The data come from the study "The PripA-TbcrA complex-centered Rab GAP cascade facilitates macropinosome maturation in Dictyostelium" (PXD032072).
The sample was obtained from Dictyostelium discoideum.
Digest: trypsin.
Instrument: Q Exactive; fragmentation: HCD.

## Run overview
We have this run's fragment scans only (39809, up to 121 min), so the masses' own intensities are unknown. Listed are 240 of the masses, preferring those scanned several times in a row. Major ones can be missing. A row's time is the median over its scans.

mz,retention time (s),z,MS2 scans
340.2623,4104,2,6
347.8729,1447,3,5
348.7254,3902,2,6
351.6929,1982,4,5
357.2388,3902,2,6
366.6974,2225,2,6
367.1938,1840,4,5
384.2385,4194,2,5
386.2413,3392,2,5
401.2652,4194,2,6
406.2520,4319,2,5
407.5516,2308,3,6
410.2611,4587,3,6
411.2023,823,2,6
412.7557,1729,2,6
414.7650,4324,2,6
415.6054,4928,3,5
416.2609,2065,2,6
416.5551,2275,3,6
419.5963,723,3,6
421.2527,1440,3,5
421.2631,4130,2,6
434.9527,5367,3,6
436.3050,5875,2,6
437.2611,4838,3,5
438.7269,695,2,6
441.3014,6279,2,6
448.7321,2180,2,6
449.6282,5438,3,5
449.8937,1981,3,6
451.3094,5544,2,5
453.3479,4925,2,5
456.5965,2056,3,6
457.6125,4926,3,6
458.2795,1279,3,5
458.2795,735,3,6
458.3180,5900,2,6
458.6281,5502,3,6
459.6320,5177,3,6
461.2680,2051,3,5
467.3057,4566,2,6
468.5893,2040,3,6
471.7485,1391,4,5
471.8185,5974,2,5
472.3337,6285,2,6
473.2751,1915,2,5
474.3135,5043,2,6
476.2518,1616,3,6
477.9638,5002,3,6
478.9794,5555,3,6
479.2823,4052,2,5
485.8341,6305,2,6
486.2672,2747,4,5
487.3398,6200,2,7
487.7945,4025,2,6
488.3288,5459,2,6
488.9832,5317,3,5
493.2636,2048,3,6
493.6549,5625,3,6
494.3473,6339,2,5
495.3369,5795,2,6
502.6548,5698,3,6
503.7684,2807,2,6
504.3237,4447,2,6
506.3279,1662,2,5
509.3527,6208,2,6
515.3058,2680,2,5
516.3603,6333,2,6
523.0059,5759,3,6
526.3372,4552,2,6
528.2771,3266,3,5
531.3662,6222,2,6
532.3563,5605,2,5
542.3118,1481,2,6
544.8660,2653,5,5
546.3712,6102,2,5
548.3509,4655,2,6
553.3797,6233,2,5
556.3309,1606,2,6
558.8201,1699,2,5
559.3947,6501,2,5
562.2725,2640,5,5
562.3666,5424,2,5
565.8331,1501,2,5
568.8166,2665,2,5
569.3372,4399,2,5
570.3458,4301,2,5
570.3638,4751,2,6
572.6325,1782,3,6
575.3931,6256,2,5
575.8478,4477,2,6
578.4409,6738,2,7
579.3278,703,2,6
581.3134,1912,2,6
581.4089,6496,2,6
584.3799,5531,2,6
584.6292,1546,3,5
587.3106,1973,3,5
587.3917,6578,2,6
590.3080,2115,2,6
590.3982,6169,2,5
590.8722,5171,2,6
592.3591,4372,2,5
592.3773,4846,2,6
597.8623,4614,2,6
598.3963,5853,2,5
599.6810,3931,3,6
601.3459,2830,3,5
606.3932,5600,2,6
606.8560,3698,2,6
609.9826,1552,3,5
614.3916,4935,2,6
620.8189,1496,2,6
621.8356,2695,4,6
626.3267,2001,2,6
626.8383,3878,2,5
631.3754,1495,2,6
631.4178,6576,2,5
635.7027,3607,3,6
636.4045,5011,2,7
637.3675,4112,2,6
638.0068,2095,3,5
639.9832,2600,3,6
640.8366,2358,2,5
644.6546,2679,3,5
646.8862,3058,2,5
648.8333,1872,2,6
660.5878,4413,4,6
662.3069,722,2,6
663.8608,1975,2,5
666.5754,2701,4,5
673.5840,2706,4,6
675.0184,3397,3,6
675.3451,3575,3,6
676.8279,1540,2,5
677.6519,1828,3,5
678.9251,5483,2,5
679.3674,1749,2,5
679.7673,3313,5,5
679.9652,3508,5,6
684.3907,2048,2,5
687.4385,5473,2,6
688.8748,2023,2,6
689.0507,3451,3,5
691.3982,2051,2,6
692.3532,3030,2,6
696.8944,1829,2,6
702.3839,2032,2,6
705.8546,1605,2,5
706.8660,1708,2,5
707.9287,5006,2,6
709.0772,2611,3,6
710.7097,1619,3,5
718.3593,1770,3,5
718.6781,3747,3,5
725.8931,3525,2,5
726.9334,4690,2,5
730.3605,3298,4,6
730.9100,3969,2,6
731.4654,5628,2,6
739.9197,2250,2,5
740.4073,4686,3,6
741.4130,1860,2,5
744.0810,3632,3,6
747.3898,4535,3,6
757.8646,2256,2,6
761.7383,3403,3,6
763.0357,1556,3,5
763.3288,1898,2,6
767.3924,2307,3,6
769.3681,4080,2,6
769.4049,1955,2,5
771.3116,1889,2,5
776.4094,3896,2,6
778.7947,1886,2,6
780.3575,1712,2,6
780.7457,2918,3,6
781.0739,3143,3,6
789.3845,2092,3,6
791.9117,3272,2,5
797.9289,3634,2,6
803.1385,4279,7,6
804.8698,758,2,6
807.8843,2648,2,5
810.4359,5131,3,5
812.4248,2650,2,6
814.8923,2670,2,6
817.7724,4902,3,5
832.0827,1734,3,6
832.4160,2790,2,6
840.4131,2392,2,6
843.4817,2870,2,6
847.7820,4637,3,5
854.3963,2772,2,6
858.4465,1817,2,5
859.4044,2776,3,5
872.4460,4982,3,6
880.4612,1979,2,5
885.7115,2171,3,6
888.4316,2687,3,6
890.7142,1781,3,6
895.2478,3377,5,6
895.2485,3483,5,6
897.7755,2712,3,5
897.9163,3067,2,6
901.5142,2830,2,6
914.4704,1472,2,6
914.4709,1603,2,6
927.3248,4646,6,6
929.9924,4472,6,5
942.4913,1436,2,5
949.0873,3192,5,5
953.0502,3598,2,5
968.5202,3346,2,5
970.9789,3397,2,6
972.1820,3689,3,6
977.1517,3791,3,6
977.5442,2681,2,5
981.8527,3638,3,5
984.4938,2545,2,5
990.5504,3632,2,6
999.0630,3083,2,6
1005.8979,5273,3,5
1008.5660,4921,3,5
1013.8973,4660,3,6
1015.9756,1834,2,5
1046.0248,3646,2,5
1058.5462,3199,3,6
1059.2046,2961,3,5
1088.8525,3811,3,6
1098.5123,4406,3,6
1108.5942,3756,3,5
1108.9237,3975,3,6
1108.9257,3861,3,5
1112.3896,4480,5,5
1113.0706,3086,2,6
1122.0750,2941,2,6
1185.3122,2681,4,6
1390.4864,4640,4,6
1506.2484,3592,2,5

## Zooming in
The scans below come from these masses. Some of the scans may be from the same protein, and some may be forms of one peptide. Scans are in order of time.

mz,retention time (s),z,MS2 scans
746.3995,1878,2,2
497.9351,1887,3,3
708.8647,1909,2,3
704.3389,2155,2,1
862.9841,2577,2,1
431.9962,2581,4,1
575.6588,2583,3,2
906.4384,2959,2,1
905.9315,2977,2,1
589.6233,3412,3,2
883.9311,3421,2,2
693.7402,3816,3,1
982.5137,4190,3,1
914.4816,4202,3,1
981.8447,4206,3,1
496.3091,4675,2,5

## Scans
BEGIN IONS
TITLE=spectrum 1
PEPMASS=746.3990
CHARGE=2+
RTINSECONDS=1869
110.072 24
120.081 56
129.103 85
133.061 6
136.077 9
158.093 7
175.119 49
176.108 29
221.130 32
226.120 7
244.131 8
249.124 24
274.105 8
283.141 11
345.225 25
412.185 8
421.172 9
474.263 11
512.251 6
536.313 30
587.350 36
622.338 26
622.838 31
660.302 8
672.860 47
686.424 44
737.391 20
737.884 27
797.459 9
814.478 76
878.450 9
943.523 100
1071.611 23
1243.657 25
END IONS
Likeliest peptide: FTGDKEQVIEAVR, 99%
What each peak is: 175.119 -> y1, 345.225 -> y3, 474.263 -> y4, 587.350 -> y5, 686.424 -> y6, 814.478 -> y7, 943.523 -> y8, 1071.611 -> y9, 536.313 -> y9^2, 1243.657 -> y11, 622.338 -> y11^2, 672.860 -> y12^2, 249.124 -> b2, 421.172 -> b4, 158.093 -> y1-NH3, 797.459 -> y7-NH3, 660.302 -> b6-H2O, 221.130 -> a2, 737.391 -> p-H2O^2, 737.884 -> p-NH3^2, 244.131 -> internal DK, 274.105 -> internal TGD, 120.081 -> F immonium, 622.838 -> y11^2 M+1

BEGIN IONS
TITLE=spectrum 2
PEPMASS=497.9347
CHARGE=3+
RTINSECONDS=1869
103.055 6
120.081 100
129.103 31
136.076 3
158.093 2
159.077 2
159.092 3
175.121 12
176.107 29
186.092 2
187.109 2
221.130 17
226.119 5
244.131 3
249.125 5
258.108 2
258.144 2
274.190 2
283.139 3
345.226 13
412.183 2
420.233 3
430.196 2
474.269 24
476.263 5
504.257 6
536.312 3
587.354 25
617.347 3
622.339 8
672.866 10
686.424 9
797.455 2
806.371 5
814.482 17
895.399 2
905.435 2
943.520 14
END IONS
The same neutral mass as scan 1, in a different charge state and at about the same time. The peaks in common include that scan's y4, y5, y6, y7, y8, y9^2, y11^2 and y12^2.
Likeliest peptide: FTGDKEQVIEAVR, 99%
What each peak is: 175.121 -> y1, 274.190 -> y2, 345.226 -> y3, 474.269 -> y4, 587.354 -> y5, 686.424 -> y6, 814.482 -> y7, 943.520 -> y8, 536.312 -> y9^2, 622.339 -> y11^2, 672.866 -> y12^2, 249.125 -> b2, 806.371 -> b7, 905.435 -> b8, 158.093 -> y1-NH3, 797.455 -> y7-NH3, 221.130 -> a2, 159.077 -> internal TG, 244.131 -> internal DK, 258.108 -> internal EQ, 258.144 -> internal KE, 430.196 -> internal GDKE, 120.081 -> F immonium

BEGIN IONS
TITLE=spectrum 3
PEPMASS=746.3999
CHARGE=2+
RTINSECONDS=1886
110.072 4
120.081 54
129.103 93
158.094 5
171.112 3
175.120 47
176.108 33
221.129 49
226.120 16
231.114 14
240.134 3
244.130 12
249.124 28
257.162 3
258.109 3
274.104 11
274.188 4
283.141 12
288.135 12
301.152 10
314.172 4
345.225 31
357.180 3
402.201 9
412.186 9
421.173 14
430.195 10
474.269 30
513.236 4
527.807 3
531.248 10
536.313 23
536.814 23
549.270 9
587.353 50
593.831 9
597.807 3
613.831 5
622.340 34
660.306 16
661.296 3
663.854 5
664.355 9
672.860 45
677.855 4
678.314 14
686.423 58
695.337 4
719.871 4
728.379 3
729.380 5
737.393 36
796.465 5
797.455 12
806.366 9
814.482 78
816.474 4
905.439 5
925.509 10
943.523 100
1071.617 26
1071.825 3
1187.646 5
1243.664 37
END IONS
The same precursor as scan 1 and at about the same time. Shared peaks include that scan's y6, y7, y8, y9, y9^2, y11, y11^2 and y12^2.
Likeliest peptide: FTGDKEQVIEAVR, 99%
What each peak is: 175.120 -> y1, 274.188 -> y2, 345.225 -> y3, 474.269 -> y4, 587.353 -> y5, 686.423 -> y6, 814.482 -> y7, 943.523 -> y8, 1071.617 -> y9, 536.313 -> y9^2, 593.831 -> y10^2, 1243.664 -> y11, 622.340 -> y11^2, 672.860 -> y12^2, 249.124 -> b2, 421.173 -> b4, 549.270 -> b5, 678.314 -> b6, 806.366 -> b7, 905.439 -> b8, 158.094 -> y1-NH3, 257.162 -> y2-NH3, 796.465 -> y7-H2O, 797.455 -> y7-NH3, 925.509 -> y8-H2O, 663.854 -> y12-H2O^2, 664.355 -> y12-NH3^2, 231.114 -> b2-H2O, 288.135 -> b3-H2O, 660.306 -> b6-H2O, 221.129 -> a2, 737.393 -> p-H2O^2, 171.112 -> internal AV, 244.130 -> internal DK, 258.109 -> internal EQ, 274.104 -> internal TGD, 301.152 -> internal GDK, 314.172 -> internal IEA, 357.180 -> internal EQV, 402.201 -> internal TGDK, 430.195 -> internal GDKE, 120.081 -> F immonium, 536.814 -> y9^2 M+1

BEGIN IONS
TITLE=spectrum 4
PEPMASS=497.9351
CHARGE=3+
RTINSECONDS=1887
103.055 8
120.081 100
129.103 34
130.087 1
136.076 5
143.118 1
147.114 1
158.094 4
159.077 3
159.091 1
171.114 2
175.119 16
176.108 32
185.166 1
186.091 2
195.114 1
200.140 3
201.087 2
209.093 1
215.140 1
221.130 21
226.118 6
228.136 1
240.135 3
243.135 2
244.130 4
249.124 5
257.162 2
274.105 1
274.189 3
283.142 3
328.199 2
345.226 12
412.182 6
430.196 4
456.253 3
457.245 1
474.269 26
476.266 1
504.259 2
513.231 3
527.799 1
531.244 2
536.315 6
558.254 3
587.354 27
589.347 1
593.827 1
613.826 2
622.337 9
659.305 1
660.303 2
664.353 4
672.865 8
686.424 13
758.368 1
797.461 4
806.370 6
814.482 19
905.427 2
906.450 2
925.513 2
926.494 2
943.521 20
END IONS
Same neutral mass as scan 1, in a different charge state and at about the same time. Recurring here: scan 1's y4, y5, y6, y7, y8, y9^2, y11^2 and y12^2.
Likeliest peptide: FTGDKEQVIEAVR, 99%
What each peak is: 175.119 -> y1, 274.189 -> y2, 345.226 -> y3, 474.269 -> y4, 587.354 -> y5, 686.424 -> y6, 814.482 -> y7, 943.521 -> y8, 536.315 -> y9^2, 593.827 -> y10^2, 622.337 -> y11^2, 672.865 -> y12^2, 249.124 -> b2, 806.370 -> b7, 158.094 -> y1-NH3, 257.162 -> y2-NH3, 328.199 -> y3-NH3, 457.245 -> y4-NH3, 797.461 -> y7-NH3, 925.513 -> y8-H2O, 926.494 -> y8-NH3, 527.799 -> y9-NH3^2, 613.826 -> y11-NH3^2, 664.353 -> y12-NH3^2, 660.303 -> b6-H2O, 221.130 -> a2, 143.118 -> internal AV-CO, 159.077 -> internal TG, 171.114 -> internal AV, 200.140 -> internal QV-CO, 201.087 -> internal EA, 215.140 -> internal IE-CO, 228.136 -> internal QV, 243.135 -> internal IE, 244.130 -> internal DK, 274.105 -> internal TGD, 430.196 -> internal GDKE, 120.081 -> F immonium

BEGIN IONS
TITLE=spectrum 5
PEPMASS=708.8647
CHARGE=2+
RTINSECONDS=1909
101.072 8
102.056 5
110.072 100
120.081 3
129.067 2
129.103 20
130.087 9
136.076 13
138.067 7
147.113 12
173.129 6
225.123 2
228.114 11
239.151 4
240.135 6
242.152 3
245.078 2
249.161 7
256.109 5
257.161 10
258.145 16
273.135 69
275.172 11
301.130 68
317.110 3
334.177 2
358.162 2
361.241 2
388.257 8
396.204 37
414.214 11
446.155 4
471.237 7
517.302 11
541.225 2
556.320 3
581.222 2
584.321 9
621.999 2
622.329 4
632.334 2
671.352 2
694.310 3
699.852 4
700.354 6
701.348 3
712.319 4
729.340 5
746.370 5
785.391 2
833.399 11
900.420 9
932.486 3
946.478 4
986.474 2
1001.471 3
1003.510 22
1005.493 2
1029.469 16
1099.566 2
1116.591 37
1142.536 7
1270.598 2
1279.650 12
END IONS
Likeliest peptide: HYLGLSNDELQK, 99%
What each peak is: 147.113 -> y1, 275.172 -> y2, 388.257 -> y3, 517.302 -> y4, 632.334 -> y5, 746.370 -> y6, 833.399 -> y7, 946.478 -> y8, 1003.510 -> y9, 1116.591 -> y10, 1279.650 -> y11, 301.130 -> b2, 414.214 -> b3, 471.237 -> b4, 584.321 -> b5, 671.352 -> b6, 785.391 -> b7, 900.420 -> b8, 1029.469 -> b9, 1142.536 -> b10, 1270.598 -> b11, 129.103 -> y1-H2O, 130.087 -> y1-NH3, 257.161 -> y2-H2O, 258.145 -> y2-NH3, 729.340 -> y6-NH3, 986.474 -> y9-NH3, 1099.566 -> y10-NH3, 396.204 -> b3-H2O, 273.135 -> a2, 1001.471 -> a9, 699.852 -> p-H2O^2, 700.354 -> p-NH3^2, 242.152 -> internal LQ, 245.078 -> internal DE, 317.110 -> internal SND, 334.177 -> internal YLG, 358.162 -> internal DEL, 446.155 -> internal SNDE, 101.072 -> Q immonium, 102.056 -> E immonium, 110.072 -> H immonium, 136.076 -> Y immonium

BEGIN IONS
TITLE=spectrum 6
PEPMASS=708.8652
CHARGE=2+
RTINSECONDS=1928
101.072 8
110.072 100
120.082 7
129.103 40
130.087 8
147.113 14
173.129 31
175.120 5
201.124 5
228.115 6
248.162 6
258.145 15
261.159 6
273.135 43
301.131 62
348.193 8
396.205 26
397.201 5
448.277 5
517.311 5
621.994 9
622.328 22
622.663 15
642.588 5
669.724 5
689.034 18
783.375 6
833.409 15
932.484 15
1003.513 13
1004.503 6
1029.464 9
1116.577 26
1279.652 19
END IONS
The same precursor as scan 5 and at about the same time. Shared peaks include that scan's b2, b9, y1, y7, y9, y10 and y11.
Likeliest peptide: HYLGLSNDELQK, 99%
What each peak is: 147.113 -> y1, 833.409 -> y7, 1003.513 -> y9, 1116.577 -> y10, 1279.652 -> y11, 301.131 -> b2, 1029.464 -> b9, 129.103 -> y1-H2O, 130.087 -> y1-NH3, 258.145 -> y2-NH3, 396.205 -> b3-H2O, 273.135 -> a2, 173.129 -> internal LS-CO, 201.124 -> internal LS, 101.072 -> Q immonium, 110.072 -> H immonium

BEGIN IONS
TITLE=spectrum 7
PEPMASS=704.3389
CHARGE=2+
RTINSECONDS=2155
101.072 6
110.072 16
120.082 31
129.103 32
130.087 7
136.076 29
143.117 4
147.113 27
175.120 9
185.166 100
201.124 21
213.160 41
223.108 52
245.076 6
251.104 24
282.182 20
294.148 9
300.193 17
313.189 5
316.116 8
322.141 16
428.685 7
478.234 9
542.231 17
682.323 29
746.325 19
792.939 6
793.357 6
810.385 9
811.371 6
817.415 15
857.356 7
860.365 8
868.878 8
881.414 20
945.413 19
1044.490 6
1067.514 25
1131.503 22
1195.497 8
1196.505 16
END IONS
Likeliest peptide: LVSYAQGFTM[Oxidation]M[Oxidation]K, 99%
What each peak is: 147.113 -> y1, 294.148 -> y2, 542.231 -> y4, 746.325 -> y6, 945.413 -> y8, 1195.497 -> y10, 213.160 -> b2, 300.193 -> b3, 129.103 -> y1-H2O, 130.087 -> y1-NH3, 478.234 -> y4-CH4SO, 682.323 -> y6-CH4SO, 810.385 -> y7-CH4SO, 857.356 -> y7-NH3, 428.685 -> y7-H2O^2, 881.414 -> y8-CH4SO, 1044.490 -> y9-CH4SO, 282.182 -> b3-H2O, 185.166 -> a2, 223.108 -> internal SY-CO, 251.104 -> internal SY, 322.141 -> internal SYA, 101.072 -> Q immonium, 120.082 -> F immonium, 136.076 -> Y immonium

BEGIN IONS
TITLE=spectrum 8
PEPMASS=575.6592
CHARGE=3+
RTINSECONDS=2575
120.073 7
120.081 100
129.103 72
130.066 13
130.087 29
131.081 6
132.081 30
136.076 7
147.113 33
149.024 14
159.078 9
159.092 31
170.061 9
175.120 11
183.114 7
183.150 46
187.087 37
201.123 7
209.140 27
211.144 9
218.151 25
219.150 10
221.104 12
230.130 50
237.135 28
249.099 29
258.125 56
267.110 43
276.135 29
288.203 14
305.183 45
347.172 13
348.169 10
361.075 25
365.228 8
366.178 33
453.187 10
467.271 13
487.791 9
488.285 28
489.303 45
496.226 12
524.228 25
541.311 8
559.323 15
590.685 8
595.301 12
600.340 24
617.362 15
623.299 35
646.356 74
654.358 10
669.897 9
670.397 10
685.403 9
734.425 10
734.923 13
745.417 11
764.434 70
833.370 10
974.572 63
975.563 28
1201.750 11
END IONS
Likeliest peptide: AWEHVKPIFQAISAK, 99%
What each peak is: 147.113 -> y1, 218.151 -> y2, 305.183 -> y3, 489.303 -> y5, 617.362 -> y6, 764.434 -> y7, 974.572 -> y9, 487.791 -> y9^2, 1201.750 -> y11, 669.897 -> y12^2, 734.425 -> y13^2, 258.125 -> b2, 524.228 -> b4, 623.299 -> b5, 654.358 -> b11^2, 129.103 -> y1-H2O, 130.087 -> y1-NH3, 201.123 -> y2-NH3, 600.340 -> y6-NH3, 230.130 -> a2, 595.301 -> a5, 131.081 -> internal SA-CO, 159.078 -> internal SA, 183.150 -> internal PI-CO, 209.140 -> internal HV-CO, 211.144 -> internal PI, 237.135 -> internal HV, 249.099 -> internal EH-H2O, 267.110 -> internal EH, 276.135 -> internal FQ, 347.172 -> internal FQA, 348.169 -> internal EHV-H2O, 365.228 -> internal HVK, 366.178 -> internal EHV, 670.397 -> internal PIFQAI, 120.081 -> F immonium, 159.092 -> W immonium, 734.923 -> y13^2 M+1

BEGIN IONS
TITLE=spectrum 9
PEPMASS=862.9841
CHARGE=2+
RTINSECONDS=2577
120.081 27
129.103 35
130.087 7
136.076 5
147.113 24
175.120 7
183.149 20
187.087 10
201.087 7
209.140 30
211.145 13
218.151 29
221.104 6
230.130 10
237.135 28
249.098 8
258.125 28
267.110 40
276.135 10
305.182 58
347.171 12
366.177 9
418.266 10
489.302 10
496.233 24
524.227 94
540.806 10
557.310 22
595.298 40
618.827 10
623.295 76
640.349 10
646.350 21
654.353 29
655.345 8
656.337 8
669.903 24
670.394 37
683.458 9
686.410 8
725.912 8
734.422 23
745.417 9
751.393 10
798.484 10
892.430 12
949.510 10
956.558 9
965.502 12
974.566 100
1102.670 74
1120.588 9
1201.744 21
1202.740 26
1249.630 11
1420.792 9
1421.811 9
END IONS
The same neutral mass as scan 8, in a different charge state and at about the same time. Recurring here: that scan's y1, y2, y3, y5, y9, y11, y12^2 and y13^2.
Likeliest peptide: AWEHVKPIFQAISAK, 99%
What each peak is: 147.113 -> y1, 218.151 -> y2, 305.182 -> y3, 418.266 -> y4, 489.302 -> y5, 974.566 -> y9, 1102.670 -> y10, 1201.744 -> y11, 669.903 -> y12^2, 734.422 -> y13^2, 258.125 -> b2, 524.227 -> b4, 623.295 -> b5, 751.393 -> b6, 618.827 -> b10^2, 654.353 -> b11^2, 1420.792 -> b12, 129.103 -> y1-H2O, 130.087 -> y1-NH3, 956.558 -> y9-H2O, 725.912 -> y13-NH3^2, 230.130 -> a2, 496.233 -> a4, 595.298 -> a5, 183.149 -> internal PI-CO, 209.140 -> internal HV-CO, 211.145 -> internal PI, 237.135 -> internal HV, 249.098 -> internal EH-H2O, 267.110 -> internal EH, 276.135 -> internal FQ, 347.171 -> internal FQA, 366.177 -> internal EHV, 557.310 -> internal PIFQA, 670.394 -> internal PIFQAI, 120.081 -> F immonium, 1202.740 -> y11 M+1

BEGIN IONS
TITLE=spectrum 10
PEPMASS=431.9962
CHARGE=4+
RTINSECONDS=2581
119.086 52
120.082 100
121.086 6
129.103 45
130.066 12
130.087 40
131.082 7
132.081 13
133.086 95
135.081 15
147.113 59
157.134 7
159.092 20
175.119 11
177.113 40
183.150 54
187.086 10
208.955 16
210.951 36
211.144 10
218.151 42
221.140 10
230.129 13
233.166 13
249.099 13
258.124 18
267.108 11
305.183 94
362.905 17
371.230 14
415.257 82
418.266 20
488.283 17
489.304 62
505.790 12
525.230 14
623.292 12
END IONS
Same neutral mass as scan 8, in a different charge state and at about the same time. Shared peaks include scan 8's b2, b5, y1, y2, y3 and y5.
Likeliest peptide: AWEHVKPIFQAISAK, 99%
What each peak is: 147.113 -> y1, 218.151 -> y2, 305.183 -> y3, 418.266 -> y4, 489.304 -> y5, 258.124 -> b2, 623.292 -> b5, 129.103 -> y1-H2O, 130.087 -> y1-NH3, 230.129 -> a2, 183.150 -> internal PI-CO, 211.144 -> internal PI, 249.099 -> internal EH-H2O, 267.108 -> internal EH, 120.082 -> F immonium, 159.092 -> W immonium, 121.086 -> F immonium M+1

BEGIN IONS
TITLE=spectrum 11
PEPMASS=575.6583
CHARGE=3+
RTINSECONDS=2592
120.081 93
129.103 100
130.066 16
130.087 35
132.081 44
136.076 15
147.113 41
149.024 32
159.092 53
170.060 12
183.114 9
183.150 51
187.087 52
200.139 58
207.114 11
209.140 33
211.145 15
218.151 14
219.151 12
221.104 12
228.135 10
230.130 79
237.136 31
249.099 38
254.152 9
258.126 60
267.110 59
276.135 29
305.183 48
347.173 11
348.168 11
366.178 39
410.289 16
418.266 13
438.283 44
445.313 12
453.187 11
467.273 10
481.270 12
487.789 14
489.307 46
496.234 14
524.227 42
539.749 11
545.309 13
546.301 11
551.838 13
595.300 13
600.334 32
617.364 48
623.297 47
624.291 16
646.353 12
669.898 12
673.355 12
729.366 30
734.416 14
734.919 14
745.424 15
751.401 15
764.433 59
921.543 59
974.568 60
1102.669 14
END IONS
The same neutral mass as scan 9, in a different charge state and at about the same time. Shared peaks include scan 9's y2, y3, y4, y5, y9, y10, y12^2 and y13^2.
Likeliest peptide: AWEHVKPIFQAISAK, 99%
What each peak is: 147.113 -> y1, 218.151 -> y2, 305.183 -> y3, 418.266 -> y4, 489.307 -> y5, 617.364 -> y6, 764.433 -> y7, 974.568 -> y9, 487.789 -> y9^2, 1102.669 -> y10, 551.838 -> y10^2, 669.898 -> y12^2, 734.416 -> y13^2, 258.126 -> b2, 524.227 -> b4, 623.297 -> b5, 751.401 -> b6, 481.270 -> b8^2, 129.103 -> y1-H2O, 130.087 -> y1-NH3, 200.139 -> y2-H2O, 600.334 -> y6-NH3, 230.130 -> a2, 496.234 -> a4, 595.300 -> a5, 183.150 -> internal PI-CO, 209.140 -> internal HV-CO, 211.145 -> internal PI, 237.136 -> internal HV, 249.099 -> internal EH-H2O, 267.110 -> internal EH, 276.135 -> internal FQ, 347.173 -> internal FQA, 348.168 -> internal EHV-H2O, 366.178 -> internal EHV, 453.187 -> internal WEH, 120.081 -> F immonium, 159.092 -> W immonium, 734.919 -> y13^2 M+1

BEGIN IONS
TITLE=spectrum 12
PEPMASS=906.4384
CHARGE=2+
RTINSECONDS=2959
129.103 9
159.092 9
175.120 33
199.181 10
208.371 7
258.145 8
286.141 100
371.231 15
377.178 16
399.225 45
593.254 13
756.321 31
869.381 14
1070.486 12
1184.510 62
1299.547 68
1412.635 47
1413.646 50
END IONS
Likeliest peptide: GDIIIDGGNSLYTDSDR picked at isotope +1, 99%
What each peak is: 175.120 -> y1, 377.178 -> y3, 593.254 -> y5, 756.321 -> y6, 1070.486 -> y9, 1184.510 -> y11, 1299.547 -> y12, 1412.635 -> y13, 286.141 -> b3, 399.225 -> b4, 258.145 -> a3, 371.231 -> a4, 1413.646 -> y13 M+1

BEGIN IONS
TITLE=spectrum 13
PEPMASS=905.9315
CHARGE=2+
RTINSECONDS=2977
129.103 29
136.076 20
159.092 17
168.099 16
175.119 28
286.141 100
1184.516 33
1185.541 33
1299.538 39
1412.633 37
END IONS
Likeliest peptide: GDIIIDGGNSLYTDSDR, 90%
What each peak is: 175.119 -> y1, 1184.516 -> y11, 1299.538 -> y12, 1412.633 -> y13, 286.141 -> b3, 136.076 -> Y immonium

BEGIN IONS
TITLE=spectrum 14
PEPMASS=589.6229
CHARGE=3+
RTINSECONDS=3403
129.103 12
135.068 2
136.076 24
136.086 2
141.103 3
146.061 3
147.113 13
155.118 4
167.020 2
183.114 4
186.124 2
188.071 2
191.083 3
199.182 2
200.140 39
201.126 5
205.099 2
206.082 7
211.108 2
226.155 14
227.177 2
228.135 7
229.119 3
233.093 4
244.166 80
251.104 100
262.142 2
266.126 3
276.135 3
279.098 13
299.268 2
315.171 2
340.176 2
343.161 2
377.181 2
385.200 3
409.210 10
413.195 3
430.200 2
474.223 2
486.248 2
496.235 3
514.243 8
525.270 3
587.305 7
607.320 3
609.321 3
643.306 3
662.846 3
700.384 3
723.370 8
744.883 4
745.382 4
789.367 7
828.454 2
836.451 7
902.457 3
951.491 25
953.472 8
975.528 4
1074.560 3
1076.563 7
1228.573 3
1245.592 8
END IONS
Likeliest peptide: DYFGAHTFQLLDDPK, 99%
What each peak is: 147.113 -> y1, 244.166 -> y2, 474.223 -> y4, 587.305 -> y5, 700.384 -> y6, 828.454 -> y7, 975.528 -> y8, 1076.563 -> y9, 607.320 -> y10^2, 744.883 -> y13^2, 279.098 -> b2, 129.103 -> y1-H2O, 226.155 -> y2-H2O, 251.104 -> a2, 199.182 -> internal LL-CO, 201.126 -> internal LD-CO, 205.099 -> internal FG, 227.177 -> internal LL, 229.119 -> internal LD, 266.126 -> internal GAH, 276.135 -> internal FQ, 377.181 -> internal TFQ, 413.195 -> internal FGAH, 514.243 -> internal HTFQ, 136.076 -> Y immonium, 745.382 -> y13^2 M+1

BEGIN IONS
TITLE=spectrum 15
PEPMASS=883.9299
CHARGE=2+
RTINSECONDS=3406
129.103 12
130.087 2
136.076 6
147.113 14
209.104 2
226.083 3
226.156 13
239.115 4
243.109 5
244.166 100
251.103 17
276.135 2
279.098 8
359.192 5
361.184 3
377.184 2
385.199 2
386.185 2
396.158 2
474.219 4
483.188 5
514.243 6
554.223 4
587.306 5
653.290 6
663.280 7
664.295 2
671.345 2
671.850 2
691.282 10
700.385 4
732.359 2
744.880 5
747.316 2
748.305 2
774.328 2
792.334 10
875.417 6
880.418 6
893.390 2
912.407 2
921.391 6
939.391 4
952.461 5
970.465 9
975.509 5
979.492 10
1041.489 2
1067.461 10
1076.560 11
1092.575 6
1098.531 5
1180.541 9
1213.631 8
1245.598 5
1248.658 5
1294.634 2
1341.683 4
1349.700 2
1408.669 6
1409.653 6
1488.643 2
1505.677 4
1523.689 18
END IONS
The same neutral mass as scan 14, at another charge and at about the same time. The peaks in common include scan 14's y1, y2, y4, y5, y6, y8, y9 and y13^2.
Likeliest peptide: DYFGAHTFQLLDDPK, 99%
What each peak is: 147.113 -> y1, 244.166 -> y2, 359.192 -> y3, 474.219 -> y4, 587.306 -> y5, 700.385 -> y6, 975.509 -> y8, 1076.560 -> y9, 1213.631 -> y10, 1341.683 -> y12, 671.345 -> y12^2, 744.880 -> y13^2, 279.098 -> b2, 483.188 -> b4, 554.223 -> b5, 691.282 -> b6, 792.334 -> b7, 939.391 -> b8, 1067.461 -> b9, 1180.541 -> b10, 1408.669 -> b12, 1523.689 -> b13, 129.103 -> y1-H2O, 130.087 -> y1-NH3, 226.156 -> y2-H2O, 774.328 -> b7-H2O, 921.391 -> b8-H2O, 1505.677 -> b13-H2O, 251.103 -> a2, 875.417 -> p-NH3^2, 209.104 -> internal AH, 239.115 -> internal HT, 276.135 -> internal FQ, 377.184 -> internal TFQ, 386.185 -> internal HTF, 514.243 -> internal HTFQ, 136.076 -> Y immonium, 671.850 -> y12^2 M+1

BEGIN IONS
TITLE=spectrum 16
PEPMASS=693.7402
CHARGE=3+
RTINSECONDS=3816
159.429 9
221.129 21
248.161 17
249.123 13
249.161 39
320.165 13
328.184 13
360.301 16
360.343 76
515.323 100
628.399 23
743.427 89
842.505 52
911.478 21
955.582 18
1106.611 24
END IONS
Likeliest peptide: IYSPHVVNLTLVDLPGITK, 90%
What each peak is: 248.161 -> y2, 515.323 -> y5, 628.399 -> y6, 743.427 -> y7, 842.505 -> y8, 955.582 -> y9, 1106.611 -> b10-H2O, 249.161 -> a2

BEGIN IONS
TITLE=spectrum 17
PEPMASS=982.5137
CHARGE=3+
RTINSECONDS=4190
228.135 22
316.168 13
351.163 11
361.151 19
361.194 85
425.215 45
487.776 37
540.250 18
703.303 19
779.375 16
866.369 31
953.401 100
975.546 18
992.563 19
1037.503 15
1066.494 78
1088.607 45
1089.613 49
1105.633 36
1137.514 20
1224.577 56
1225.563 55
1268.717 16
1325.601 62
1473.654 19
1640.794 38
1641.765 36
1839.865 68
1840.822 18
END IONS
Likeliest peptide: QVASISVLHGIPTPAFTSALSYYDSYR picked at isotope +2, 90%
What each peak is: 425.215 -> y3, 540.250 -> y4, 703.303 -> y5, 866.369 -> y6, 953.401 -> y7, 1066.494 -> y8, 1137.514 -> y9, 1224.577 -> y10, 1325.601 -> y11, 228.135 -> b2, 992.563 -> b10, 1105.633 -> b11, 487.776 -> b10-H2O^2, 1088.607 -> b11-NH3, 316.168 -> internal PAF, 1089.613 -> b11-NH3 M+1

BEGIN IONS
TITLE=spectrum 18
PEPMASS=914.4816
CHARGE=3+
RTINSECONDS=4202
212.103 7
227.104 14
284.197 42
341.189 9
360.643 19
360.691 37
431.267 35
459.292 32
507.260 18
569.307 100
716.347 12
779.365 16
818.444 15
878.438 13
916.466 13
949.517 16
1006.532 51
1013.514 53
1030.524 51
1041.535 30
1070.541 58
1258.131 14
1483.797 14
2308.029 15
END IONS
Likeliest peptide: GILFIGTGVSGGEEGALLGPSIM[Oxidation]PGGNPK, 90%
What each peak is: 569.307 -> y6, 716.347 -> y7, 916.466 -> y9, 1013.514 -> y10, 507.260 -> y10^2, 1070.541 -> y11, 284.197 -> b3, 431.267 -> b4, 341.189 -> y3-NH3, 949.517 -> y10-CH4SO, 1006.532 -> y11-CH4SO, 212.103 -> internal NP

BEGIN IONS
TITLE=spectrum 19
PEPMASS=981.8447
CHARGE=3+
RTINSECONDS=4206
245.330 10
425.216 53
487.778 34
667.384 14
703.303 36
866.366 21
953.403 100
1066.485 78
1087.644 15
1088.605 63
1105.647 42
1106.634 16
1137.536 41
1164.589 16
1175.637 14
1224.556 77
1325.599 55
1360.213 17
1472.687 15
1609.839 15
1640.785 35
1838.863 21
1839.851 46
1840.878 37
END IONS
Likeliest peptide: QVASISVLHGIPTPAFTSALSYYDSYR, 90%
What each peak is: 425.216 -> y3, 703.303 -> y5, 866.366 -> y6, 953.403 -> y7, 1066.485 -> y8, 1137.536 -> y9, 1224.556 -> y10, 1325.599 -> y11, 1472.687 -> y12, 1640.785 -> y14, 1838.863 -> y16, 1105.647 -> b11, 667.384 -> b7-H2O, 487.778 -> b10-H2O^2, 1087.644 -> b11-H2O, 1088.605 -> b11-NH3, 1839.851 -> y16 M+1

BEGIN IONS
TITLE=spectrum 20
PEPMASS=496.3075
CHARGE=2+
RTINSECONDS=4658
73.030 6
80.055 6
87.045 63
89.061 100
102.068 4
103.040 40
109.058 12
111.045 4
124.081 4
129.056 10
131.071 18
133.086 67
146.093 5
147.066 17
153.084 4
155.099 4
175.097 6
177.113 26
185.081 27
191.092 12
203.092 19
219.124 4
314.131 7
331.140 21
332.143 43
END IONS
Likeliest peptide: no confident match

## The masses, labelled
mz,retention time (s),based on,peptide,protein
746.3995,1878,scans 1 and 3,FTGDKEQVIEAVR,gnd
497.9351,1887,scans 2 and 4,FTGDKEQVIEAVR,gnd
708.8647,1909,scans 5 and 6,HYLGLSNDELQK,gnd
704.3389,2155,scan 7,LVSYAQGFTM[Oxidation]M[Oxidation]K,gnd
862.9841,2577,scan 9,AWEHVKPIFQAISAK,gnd
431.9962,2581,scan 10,AWEHVKPIFQAISAK,gnd
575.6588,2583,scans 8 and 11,AWEHVKPIFQAISAK,gnd
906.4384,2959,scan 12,GDIIIDGGNSLYTDSDR picked at isotope +1,gnd
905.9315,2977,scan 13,GDIIIDGGNSLYTDSDR,gnd
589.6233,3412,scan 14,DYFGAHTFQLLDDPK,gnd
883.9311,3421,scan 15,DYFGAHTFQLLDDPK,gnd
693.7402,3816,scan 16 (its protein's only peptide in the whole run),IYSPHVVNLTLVDLPGITK,dymA (rests on one peptide)
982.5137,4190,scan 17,QVASISVLHGIPTPAFTSALSYYDSYR picked at isotope +2,gnd
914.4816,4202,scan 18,GILFIGTGVSGGEEGALLGPSIM[Oxidation]PGGNPK,gnd
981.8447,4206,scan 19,QVASISVLHGIPTPAFTSALSYYDSYR,gnd
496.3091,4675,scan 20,not assigned,-

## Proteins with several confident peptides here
- Scans 1, 2, 3, 4, 5, 6, 7, 8, 9, 10, 11, 12, 13, 14, 15, 17, 18 and 19: 8 peptides of 6-phosphogluconate dehydrogenase, decarboxylating (gnd, Q8TA03). These scans cover residues 97-113, 122-165, 210-221, 321-333, 341-352, 417-443 and 457-471 of its 493 residues.